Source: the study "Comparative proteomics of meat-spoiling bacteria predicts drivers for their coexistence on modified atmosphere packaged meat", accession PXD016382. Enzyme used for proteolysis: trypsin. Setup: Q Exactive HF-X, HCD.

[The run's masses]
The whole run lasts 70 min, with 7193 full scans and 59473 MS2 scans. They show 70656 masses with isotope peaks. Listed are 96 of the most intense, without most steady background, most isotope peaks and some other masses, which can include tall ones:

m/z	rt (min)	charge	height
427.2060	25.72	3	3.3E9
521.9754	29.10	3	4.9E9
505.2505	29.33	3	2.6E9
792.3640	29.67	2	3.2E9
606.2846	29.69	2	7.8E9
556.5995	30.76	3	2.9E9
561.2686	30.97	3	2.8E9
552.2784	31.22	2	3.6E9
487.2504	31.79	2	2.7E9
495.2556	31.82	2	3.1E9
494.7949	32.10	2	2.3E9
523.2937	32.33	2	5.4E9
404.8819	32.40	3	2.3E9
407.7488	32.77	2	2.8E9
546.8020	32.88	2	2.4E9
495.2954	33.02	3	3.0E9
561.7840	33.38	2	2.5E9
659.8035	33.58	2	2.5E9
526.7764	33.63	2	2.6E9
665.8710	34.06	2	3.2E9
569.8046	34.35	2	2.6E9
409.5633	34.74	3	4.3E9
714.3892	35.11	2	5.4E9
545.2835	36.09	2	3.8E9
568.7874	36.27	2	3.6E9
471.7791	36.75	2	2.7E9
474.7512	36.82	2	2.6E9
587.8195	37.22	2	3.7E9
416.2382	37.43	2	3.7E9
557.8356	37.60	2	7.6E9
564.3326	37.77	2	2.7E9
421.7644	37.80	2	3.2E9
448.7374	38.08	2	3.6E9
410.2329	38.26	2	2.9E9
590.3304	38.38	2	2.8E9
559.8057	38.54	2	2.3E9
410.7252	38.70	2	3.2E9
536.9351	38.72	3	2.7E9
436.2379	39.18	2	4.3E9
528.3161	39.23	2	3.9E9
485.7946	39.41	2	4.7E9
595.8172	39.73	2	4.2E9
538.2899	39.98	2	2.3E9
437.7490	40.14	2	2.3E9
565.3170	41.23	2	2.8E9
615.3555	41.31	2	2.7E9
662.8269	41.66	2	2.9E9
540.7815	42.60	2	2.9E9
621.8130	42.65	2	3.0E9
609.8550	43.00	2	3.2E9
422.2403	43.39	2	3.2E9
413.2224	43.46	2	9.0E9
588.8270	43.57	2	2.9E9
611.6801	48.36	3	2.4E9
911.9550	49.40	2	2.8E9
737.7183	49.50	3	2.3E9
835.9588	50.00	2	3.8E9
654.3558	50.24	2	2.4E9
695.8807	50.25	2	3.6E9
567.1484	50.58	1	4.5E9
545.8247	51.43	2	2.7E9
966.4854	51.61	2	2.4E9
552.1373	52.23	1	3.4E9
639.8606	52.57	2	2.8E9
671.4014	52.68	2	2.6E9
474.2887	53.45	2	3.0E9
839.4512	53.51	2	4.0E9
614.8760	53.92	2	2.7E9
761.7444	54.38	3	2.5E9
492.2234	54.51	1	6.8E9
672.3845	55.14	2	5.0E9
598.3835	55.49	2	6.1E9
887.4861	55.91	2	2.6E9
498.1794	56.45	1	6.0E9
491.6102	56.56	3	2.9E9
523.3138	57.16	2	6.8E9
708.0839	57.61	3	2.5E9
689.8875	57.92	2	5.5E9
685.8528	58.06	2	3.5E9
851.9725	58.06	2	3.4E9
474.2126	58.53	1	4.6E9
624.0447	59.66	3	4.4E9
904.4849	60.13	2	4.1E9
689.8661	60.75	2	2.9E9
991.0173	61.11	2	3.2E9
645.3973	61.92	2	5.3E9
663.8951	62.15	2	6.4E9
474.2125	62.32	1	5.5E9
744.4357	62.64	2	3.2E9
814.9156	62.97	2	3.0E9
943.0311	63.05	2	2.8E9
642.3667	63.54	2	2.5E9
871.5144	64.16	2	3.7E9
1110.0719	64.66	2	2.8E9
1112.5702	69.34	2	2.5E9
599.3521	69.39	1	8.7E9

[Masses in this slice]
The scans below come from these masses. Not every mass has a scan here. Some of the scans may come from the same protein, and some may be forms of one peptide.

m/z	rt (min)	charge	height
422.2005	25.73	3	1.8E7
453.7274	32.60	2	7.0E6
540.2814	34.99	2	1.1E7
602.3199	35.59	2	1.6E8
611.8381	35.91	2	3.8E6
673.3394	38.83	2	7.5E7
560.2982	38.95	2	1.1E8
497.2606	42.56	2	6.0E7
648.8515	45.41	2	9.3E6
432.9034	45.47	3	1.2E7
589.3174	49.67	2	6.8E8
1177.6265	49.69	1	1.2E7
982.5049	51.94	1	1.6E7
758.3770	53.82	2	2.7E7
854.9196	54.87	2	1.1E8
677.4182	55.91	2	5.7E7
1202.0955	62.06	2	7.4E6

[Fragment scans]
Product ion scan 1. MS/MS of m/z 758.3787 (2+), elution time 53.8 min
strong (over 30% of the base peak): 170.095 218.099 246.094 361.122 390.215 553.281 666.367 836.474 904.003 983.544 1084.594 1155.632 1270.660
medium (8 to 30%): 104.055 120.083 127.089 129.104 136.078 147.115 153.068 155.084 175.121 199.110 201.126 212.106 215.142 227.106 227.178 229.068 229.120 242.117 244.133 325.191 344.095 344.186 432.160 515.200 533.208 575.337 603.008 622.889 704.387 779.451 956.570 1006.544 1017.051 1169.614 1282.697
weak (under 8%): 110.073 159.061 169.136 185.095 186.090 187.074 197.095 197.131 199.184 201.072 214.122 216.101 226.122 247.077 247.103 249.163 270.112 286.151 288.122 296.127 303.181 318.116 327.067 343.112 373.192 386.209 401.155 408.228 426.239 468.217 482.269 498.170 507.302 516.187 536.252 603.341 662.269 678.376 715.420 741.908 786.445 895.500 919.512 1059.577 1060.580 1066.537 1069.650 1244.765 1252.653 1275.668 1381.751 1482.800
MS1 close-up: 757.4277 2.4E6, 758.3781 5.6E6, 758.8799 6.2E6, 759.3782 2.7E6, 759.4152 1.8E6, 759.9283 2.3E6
Best hit: NMDATFGLIYSQR (prob. 0.99)
Assigned peaks:
104.055 → imm(M)
120.083 → imm(F)
136.078 → imm(Y)
175.121 → y1
187.074 → internal DA
199.184 → internal LI-CO
216.101 → internal SQ
218.099 → a2
227.178 → internal LI
229.068 → b2-NH3
246.094 → b2
247.077 → internal MD
270.112 → internal DAT-H2O
288.122 → internal DAT
303.181 → y2
318.116 → internal MDA
343.112 → b3-H2O
344.095 → b3-NH3
361.122 → b3
373.192 → y3-NH3
390.215 → y3
432.160 → b4
515.200 → b5-H2O
516.187 → b5-NH3
533.208 → b5
536.252 → y4-NH3
553.281 → y4
662.269 → b6-H2O
666.367 → y5
779.451 → y6
836.474 → y7
983.544 → y8
1084.594 → y9
1155.632 → y10
1252.653 → y11-H2O
1270.660 → y11

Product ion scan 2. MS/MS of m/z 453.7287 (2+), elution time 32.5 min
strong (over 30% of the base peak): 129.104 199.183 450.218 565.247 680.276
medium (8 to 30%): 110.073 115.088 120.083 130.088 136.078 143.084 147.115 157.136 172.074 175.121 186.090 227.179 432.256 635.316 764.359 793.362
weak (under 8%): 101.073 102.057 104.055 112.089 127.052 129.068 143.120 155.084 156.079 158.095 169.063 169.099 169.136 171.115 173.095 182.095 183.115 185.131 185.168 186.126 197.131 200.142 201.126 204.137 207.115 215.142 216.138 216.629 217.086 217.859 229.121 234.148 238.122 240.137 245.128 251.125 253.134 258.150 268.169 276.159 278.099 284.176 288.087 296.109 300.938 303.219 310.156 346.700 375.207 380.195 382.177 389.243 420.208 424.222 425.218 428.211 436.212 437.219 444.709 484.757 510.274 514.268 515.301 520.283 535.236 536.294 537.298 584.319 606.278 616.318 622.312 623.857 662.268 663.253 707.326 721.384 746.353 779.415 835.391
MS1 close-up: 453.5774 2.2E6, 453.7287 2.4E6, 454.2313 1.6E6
Best hit: LIDN(+0.98)GMSR (prob. 0.99)
Assigned peaks:
104.055 → imm(M)
112.089 → imm(R-NH3)
158.095 → y1-NH3
175.121 → y1
199.183 → a2
227.179 → b2
245.128 → y2-NH3
288.087 → internal DN(+0.98)G
450.218 → y4
565.247 → y5
662.268 → y6-H2O
663.253 → y6-NH3
680.276 → y6
793.362 → y7

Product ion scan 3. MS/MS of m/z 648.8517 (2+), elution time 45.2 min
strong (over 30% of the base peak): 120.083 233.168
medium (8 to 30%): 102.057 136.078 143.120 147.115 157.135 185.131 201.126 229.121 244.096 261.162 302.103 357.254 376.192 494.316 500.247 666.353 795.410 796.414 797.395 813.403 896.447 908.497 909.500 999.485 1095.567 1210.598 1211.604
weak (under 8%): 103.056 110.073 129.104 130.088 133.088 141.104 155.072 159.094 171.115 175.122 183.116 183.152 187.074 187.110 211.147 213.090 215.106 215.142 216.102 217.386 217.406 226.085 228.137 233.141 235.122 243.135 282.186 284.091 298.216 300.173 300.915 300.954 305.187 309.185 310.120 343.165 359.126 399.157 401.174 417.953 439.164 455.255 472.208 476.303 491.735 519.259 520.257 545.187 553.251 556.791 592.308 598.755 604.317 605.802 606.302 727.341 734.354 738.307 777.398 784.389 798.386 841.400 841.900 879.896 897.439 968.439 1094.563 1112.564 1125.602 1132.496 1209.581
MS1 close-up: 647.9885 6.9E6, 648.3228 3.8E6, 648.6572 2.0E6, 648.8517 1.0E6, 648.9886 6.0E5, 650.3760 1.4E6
Best hit: LALWYSEMKR (prob. 0.98)
Assigned peaks:
102.057 → imm(E)
136.078 → imm(Y)
157.135 → a2
159.094 → imm(W)
175.122 → y1
185.131 → b2
298.216 → b3
491.735 → y7-NH3²⁺
500.247 → y7²⁺
556.791 → y8²⁺
592.308 → y9²⁺
813.403 → y6
999.485 → y7
1094.563 → y8-H2O
1112.564 → y8
Likely also present: FIDLNEDGEIEGDHPIK, charge 3, m/z 647.65; its peaks: y1 147.115, b2 261.162, y3 357.254, b3 376.192, y4 494.316, y7 795.410, y8 908.497

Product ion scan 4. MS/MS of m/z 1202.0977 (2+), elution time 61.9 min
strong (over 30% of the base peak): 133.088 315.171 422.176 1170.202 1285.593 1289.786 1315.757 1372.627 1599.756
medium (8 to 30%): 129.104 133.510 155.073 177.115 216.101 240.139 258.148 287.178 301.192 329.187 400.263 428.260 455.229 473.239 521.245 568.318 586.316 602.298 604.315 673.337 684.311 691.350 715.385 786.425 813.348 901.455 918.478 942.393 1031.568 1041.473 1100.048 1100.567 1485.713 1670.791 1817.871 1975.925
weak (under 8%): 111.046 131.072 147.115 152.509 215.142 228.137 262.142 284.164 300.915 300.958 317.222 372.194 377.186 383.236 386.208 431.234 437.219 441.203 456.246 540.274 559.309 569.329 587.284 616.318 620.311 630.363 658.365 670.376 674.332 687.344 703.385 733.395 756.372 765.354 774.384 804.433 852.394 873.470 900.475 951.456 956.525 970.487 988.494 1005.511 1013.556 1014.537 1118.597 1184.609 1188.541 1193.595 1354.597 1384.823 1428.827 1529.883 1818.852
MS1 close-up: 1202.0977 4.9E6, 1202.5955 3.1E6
Best hit: ISGAVGTFANISPFVEEYVC(+57.02)DK (prob. 0.99)
Assigned peaks:
129.104 → y1-H2O
147.115 → y1
216.101 → internal SGA
228.137 → internal NI
240.139 → b3-H2O
258.148 → b3
262.142 → y2
301.192 → a4
315.171 → internal NIS
329.187 → b4
377.186 → internal GTFA
386.208 → internal ANIS
400.263 → a5
422.176 → y3
428.260 → b5
431.234 → internal SPFV
521.245 → y4
568.318 → b7-H2O
684.311 → y5
715.385 → b8-H2O
733.395 → b8
765.354 → internal PFVEEY
786.425 → b9-H2O
804.433 → b9
813.348 → y6
900.475 → b10-H2O
901.455 → b10-NH3
918.478 → b10
942.393 → y7
951.456 → y16-NH3²⁺
1013.556 → b11-H2O
1014.537 → b11-NH3
1031.568 → b11
1041.473 → y8
1118.597 → b12
1188.541 → y9
1193.595 → precursor-NH3²⁺
1285.593 → y10
1372.627 → y11
1485.713 → y12
1599.756 → y13
1670.791 → y14
1817.871 → y15
1975.925 → y17
Likely also present: TSTLALTNATLPYALQIANQGIK, charge 2, m/z 1201.68; its peaks: y3 317.222, y6 630.363, y12 1315.757, y14 1529.883

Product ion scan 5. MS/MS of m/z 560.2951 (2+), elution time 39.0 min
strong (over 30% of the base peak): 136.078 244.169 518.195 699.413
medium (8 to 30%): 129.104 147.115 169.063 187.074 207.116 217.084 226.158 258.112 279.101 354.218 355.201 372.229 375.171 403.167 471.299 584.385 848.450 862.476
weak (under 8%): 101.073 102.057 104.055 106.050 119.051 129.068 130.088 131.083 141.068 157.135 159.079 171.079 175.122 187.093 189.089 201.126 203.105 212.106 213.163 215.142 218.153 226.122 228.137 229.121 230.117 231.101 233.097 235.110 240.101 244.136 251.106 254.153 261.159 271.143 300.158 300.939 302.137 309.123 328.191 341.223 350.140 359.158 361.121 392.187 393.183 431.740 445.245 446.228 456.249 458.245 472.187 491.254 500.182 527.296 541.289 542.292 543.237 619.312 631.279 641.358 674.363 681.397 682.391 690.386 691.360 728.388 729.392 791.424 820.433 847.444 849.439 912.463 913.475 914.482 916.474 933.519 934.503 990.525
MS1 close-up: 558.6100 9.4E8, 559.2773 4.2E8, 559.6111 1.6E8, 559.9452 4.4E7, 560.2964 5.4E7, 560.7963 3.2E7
Best hit: EGAYDLVQPK (prob. 0.99)
Assigned peaks:
101.073 → imm(Q)
102.057 → a1
129.068 → internal GA
129.104 → y1-H2O
130.088 → y1-NH3
136.078 → imm(Y)
147.115 → y1
159.079 → a2
169.063 → b2-H2O
187.074 → b2
201.126 → internal DL-CO
207.116 → internal AY-CO
213.163 → internal LV
226.122 → internal QP
226.158 → y2-H2O
228.137 → internal VQ
229.121 → internal DL
230.117 → a3
235.110 → internal AY
240.101 → b3-H2O
244.169 → y2
251.106 → internal YD-CO
258.112 → b3
279.101 → internal YD
328.191 → internal DLV
341.223 → internal LVQ
350.140 → internal AYD
354.218 → y3-H2O
355.201 → y3-NH3
372.229 → y3
392.187 → internal YDL
403.167 → b4-H2O
431.740 → y7²⁺
456.249 → internal DLVQ
471.299 → y4
491.254 → internal YDLV
518.195 → b5-H2O
584.385 → y5
631.279 → b6-H2O
681.397 → y6-H2O
682.391 → y6-NH3
699.413 → y6
862.476 → y7
933.519 → y8

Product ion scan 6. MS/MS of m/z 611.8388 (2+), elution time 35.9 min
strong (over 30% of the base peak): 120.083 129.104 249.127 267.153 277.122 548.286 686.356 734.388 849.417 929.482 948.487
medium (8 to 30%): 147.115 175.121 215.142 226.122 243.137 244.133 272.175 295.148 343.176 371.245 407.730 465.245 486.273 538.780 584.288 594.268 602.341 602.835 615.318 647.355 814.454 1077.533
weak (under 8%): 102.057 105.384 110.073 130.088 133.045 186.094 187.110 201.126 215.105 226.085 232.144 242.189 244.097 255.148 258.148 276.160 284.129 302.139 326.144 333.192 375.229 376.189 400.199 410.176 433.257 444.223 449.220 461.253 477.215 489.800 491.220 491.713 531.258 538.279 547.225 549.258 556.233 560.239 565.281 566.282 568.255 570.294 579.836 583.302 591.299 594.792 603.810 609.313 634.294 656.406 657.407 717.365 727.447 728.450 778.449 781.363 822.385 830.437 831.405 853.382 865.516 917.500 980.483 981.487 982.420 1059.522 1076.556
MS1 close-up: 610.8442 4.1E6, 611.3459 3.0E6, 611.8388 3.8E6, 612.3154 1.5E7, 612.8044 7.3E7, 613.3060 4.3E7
Best hit: KLTVFPENM(+15.99)K (prob. 0.80)
Assigned peaks:
102.057 → imm(E)
120.083 → imm(F)
129.104 → y1-H2O
130.088 → y1-NH3
147.115 → y1
242.189 → b2
277.122 → y2-NH3
538.780 → b9²⁺
570.294 → y5-CH4SO
579.836 → precursor-CH4SO²⁺
602.835 → precursor-H2O²⁺
634.294 → y5
717.365 → y6-CH4SO
781.363 → y6
981.487 → y8
1059.522 → b9-NH3
1076.556 → b9
1077.533 → y9-NH3
Likely also present: FFDKAEDVPR, charge 2, m/z 612.32; its peaks: y1 175.121, y2 272.175, b2 295.148, y3 371.245, b3 410.176, y4 486.273, b5 609.313, y5 615.318, y6 686.356, y7 814.454, b7 853.382, y8 929.482

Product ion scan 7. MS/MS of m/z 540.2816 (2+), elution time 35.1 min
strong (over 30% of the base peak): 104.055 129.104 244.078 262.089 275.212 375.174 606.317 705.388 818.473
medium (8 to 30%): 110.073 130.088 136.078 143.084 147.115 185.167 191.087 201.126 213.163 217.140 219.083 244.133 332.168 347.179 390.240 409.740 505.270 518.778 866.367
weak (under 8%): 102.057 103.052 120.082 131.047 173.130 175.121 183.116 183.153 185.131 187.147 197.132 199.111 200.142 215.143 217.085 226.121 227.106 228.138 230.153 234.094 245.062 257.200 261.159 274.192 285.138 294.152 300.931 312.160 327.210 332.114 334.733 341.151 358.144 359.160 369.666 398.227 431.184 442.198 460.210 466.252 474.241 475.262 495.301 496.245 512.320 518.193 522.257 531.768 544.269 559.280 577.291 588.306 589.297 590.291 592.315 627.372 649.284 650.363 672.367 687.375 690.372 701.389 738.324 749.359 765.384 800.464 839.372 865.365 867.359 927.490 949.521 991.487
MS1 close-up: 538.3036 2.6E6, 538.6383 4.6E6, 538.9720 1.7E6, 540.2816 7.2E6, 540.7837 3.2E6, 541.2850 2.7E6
Best hit: (+43.01)-SMLVTDDKK (prob. 0.90)
Assigned peaks:
103.052 → a1
104.055 → imm(M)
129.104 → y1-H2O
130.088 → y1-NH3
131.047 → b1
147.115 → y1
173.130 → internal VT-CO
183.116 → internal VT-H2O
185.167 → internal LV-CO
201.126 → internal VT
213.163 → internal LV
217.085 → internal TD
234.094 → a2
244.078 → b2-H2O
244.133 → y4-H2O²⁺
257.200 → y2-H2O
262.089 → b2
275.212 → y2
332.114 → internal TDD
347.179 → a3
359.160 → internal DDK
375.174 → b3
390.240 → y3
409.740 → y7²⁺
431.184 → internal VTDD
460.210 → internal TDDK
466.252 → y8-H2O²⁺
474.241 → b4
475.262 → y8²⁺
505.270 → y4
531.768 → precursor-NH3²⁺
588.306 → y5-H2O
589.297 → y5-NH3
606.317 → y5
687.375 → y6-H2O
705.388 → y6
800.464 → y7-H2O
818.473 → y7
949.521 → y8

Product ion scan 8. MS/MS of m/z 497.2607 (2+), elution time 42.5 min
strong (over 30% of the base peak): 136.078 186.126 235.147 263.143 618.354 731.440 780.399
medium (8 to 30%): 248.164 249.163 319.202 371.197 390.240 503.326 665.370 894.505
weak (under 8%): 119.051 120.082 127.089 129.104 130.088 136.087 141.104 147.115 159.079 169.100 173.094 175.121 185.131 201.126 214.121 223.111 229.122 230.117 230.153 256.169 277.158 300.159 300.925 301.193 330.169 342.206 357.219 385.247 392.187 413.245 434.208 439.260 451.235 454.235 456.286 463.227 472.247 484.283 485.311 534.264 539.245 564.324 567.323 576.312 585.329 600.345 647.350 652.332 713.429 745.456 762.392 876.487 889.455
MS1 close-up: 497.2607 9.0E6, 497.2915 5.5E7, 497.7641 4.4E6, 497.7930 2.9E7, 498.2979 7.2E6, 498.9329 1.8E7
Best hit: NVDTIFER (prob. 0.90)
Assigned peaks:
120.082 → imm(F)
175.121 → y1
186.126 → a2
214.121 → b2
434.208 → y3-NH3
451.235 → y3
564.324 → y4
665.370 → y5
762.392 → y6-H2O
780.399 → y6
Likely also present: VYIDLAATK, charge 2, m/z 497.29; its peaks: y1 147.115, y2 248.164, b2 263.143, y3 319.202, y4 390.240, y5 503.326, y6 618.354, y7 731.440, y8 894.505

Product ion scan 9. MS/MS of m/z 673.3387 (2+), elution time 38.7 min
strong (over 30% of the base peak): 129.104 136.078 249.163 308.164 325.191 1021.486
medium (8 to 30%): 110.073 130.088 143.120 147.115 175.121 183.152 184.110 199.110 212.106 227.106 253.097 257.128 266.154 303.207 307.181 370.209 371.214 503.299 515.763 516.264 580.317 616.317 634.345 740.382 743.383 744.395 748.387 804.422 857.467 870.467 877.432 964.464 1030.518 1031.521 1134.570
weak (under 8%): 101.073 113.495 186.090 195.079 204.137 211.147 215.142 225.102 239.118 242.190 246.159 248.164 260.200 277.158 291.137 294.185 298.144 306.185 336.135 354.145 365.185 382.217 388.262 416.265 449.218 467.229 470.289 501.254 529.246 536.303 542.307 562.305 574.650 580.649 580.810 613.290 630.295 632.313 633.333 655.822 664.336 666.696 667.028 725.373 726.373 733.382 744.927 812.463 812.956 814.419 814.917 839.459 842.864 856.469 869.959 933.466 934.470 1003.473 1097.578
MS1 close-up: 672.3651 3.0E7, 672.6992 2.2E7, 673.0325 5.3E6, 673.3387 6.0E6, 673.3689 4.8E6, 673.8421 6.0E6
Best hit: NPIGSENMSGLAR (prob. 0.99)
Assigned peaks:
175.121 → y1
184.110 → a2
195.079 → b2-NH3
212.106 → b2
246.159 → y2
307.181 → b3-H2O
308.164 → b3-NH3
325.191 → b3
365.185 → b4-NH3
382.217 → b4
416.265 → y4
503.299 → y5
616.317 → y12²⁺
634.345 → y6
664.336 → precursor-H2O²⁺
748.387 → y7
877.432 → y8
964.464 → y9
1003.473 → y10-H2O
1021.486 → y10
1134.570 → y11
Likely also present: YIDHTLLKPEATEDQIK, charge 3, m/z 672.03; its peaks: y1 147.115, y2 260.200, b2 277.158, y3 388.262, b4 529.246, b5 630.295, y6 733.382, b6 743.383, y7 804.422, b7 856.469, y8 933.466, y9 1030.518

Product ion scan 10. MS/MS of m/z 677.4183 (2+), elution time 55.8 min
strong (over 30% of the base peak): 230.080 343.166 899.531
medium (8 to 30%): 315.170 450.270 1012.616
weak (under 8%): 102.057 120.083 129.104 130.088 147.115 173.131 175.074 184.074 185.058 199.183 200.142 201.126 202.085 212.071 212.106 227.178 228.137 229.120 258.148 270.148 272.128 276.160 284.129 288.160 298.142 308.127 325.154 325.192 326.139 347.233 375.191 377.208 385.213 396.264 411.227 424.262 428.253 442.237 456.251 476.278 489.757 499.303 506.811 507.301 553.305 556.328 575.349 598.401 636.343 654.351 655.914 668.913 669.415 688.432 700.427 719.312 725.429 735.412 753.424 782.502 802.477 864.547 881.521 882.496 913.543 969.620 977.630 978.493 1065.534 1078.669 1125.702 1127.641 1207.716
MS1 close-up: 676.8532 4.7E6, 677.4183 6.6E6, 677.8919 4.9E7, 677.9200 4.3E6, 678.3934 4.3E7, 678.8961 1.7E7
Best hit: unassigned

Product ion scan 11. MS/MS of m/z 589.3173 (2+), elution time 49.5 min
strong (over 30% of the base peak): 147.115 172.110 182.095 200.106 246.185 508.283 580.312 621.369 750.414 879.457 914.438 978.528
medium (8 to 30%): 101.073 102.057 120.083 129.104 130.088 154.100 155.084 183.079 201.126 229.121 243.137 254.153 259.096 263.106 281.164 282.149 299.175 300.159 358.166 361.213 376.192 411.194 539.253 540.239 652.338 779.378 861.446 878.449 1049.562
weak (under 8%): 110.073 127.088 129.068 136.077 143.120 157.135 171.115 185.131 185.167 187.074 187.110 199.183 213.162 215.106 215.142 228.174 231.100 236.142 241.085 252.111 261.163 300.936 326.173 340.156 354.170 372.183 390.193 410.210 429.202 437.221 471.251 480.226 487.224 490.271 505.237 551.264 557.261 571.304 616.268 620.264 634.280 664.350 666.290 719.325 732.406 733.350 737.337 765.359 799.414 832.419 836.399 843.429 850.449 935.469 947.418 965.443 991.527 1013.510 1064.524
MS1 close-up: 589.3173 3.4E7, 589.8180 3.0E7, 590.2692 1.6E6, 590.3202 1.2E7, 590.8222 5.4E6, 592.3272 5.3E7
Best hit: QAVEEIFDVK (prob. 0.99)
Assigned peaks:
101.073 → a1
102.057 → imm(E)
120.083 → imm(F)
129.104 → y1-H2O
130.088 → y1-NH3
143.120 → internal AV-CO
147.115 → y1
171.115 → internal AV
172.110 → a2
182.095 → b2-H2O
183.079 → b2-NH3
187.110 → internal DV-CO
200.106 → b2
201.126 → internal VE-CO
215.106 → internal DV
215.142 → internal EI-CO
228.174 → y2-H2O
229.121 → internal VE
231.100 → internal EE-CO
241.085 → internal EE-H2O
243.137 → internal EI
246.185 → y2
259.096 → internal EE
261.163 → internal IF
263.106 → internal FD
281.164 → b3-H2O
282.149 → b3-NH3
299.175 → b3
300.159 → internal AVE
340.156 → internal VEE-H2O
354.170 → internal EEI-H2O
358.166 → internal VEE
361.213 → y3
372.183 → internal EEI
376.192 → internal IFD
410.210 → b4-H2O
411.194 → b4-NH3
429.202 → internal AVEE
471.251 → internal VEEI
490.271 → y4-H2O
505.237 → internal EIFD
508.283 → y4
539.253 → b5-H2O
540.239 → b5-NH3
557.261 → b5
580.312 → precursor-H2O²⁺
621.369 → y5
652.338 → b6-H2O
732.406 → y6-H2O
750.414 → y6
799.414 → b7-H2O
861.446 → y7-H2O
879.457 → y7
914.438 → b8-H2O
978.528 → y8
1013.510 → b9-H2O
1049.562 → y9

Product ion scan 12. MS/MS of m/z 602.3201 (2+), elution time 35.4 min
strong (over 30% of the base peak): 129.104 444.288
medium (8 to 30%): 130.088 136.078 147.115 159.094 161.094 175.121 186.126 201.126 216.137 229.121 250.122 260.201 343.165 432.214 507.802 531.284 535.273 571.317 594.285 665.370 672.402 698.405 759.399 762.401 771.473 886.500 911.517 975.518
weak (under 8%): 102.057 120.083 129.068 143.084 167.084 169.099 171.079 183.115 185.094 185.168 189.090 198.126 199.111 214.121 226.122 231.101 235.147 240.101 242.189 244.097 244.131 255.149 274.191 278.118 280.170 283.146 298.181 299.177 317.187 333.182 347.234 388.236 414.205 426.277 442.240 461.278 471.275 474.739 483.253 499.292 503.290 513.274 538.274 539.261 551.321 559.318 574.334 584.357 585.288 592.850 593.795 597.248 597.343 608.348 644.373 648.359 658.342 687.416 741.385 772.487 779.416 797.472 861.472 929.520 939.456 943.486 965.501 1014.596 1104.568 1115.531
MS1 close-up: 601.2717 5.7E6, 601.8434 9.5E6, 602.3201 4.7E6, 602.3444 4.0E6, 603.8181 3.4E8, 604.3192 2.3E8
Best hit: VENVNIM(+15.99)NVR (prob. 0.99)
Assigned peaks:
102.057 → imm(E)
175.121 → y1
201.126 → a2
229.121 → b2
274.191 → y2
343.165 → b3
388.236 → y3
442.240 → b4
471.275 → y4-CH4SO
535.273 → y4
538.274 → b5-H2O
584.357 → y5-CH4SO
648.359 → y5
698.405 → y6-CH4SO
762.401 → y6
797.472 → y7-CH4SO
861.472 → y7
911.517 → y8-CH4SO
975.518 → y8
1104.568 → y9
Likely also present: TSKDVLDPSLK, charge 2, m/z 601.84; its peaks: y1 147.115, b2 189.090, y2 260.201, b3 317.187, y3 347.234, b4 432.214, y4 444.288, b5 531.284, y5 559.318, b6 644.373, y6 672.402, b7 759.399, y7 771.473, y8 886.500, b9 943.486, y9 1014.596

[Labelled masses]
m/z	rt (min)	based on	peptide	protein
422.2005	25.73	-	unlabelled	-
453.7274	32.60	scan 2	LIDN(+0.98)GMSR	Adenylosuccinate lyase (A0A7Z8D2Q6)
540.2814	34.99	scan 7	(+43.01)-SMLVTDDKK	rplW
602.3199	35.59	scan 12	VENVNIM(+15.99)NVR	rplW
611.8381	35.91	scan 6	KLTVFPENM(+15.99)K (uncertain)	Adenylosuccinate lyase (A0A7Z8D2Q6), if the peptide is right
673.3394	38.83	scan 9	NPIGSENMSGLAR	Adenylosuccinate lyase (A0A7Z8D2Q6)
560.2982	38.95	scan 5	EGAYDLVQPK	Adenylosuccinate lyase (A0A7Z8D2Q6)
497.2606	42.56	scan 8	NVDTIFER	Adenylosuccinate lyase (A0A7Z8D2Q6)
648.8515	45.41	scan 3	LALWYSEMKR	Adenylosuccinate lyase (A0A7Z8D2Q6)
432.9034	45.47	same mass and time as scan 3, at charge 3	LALWYSEMKR	Adenylosuccinate lyase (A0A7Z8D2Q6)
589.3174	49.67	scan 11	QAVEEIFDVK	rplW
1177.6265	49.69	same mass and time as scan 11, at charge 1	QAVEEIFDVK	rplW
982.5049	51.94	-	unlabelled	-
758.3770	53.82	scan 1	NMDATFGLIYSQR	Adenylosuccinate lyase (A0A7Z8D2Q6)
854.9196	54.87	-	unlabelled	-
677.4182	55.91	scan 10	unlabelled	-
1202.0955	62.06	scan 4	ISGAVGTFANISPFVEEYVC(+57.02)DK	Adenylosuccinate lyase (A0A7Z8D2Q6)

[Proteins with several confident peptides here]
- Scans 1, 2, 3, 4, 5, 8 and 9: 7 peptides of Adenylosuccinate lyase (CKN69_01630, A0A7Z8D2Q6). These scans cover residues 154-163, 180-201, 270-282, 344-356, 361-378 and 420-427 of its 432 residues. Scan 6 may belong here too.
- Scans 7, 11 and 12: 3 peptides of Large ribosomal subunit protein uL23 (rplW, A0A2R7ZU71). These scans cover residues 16-24 and 40-59 of its 94 residues.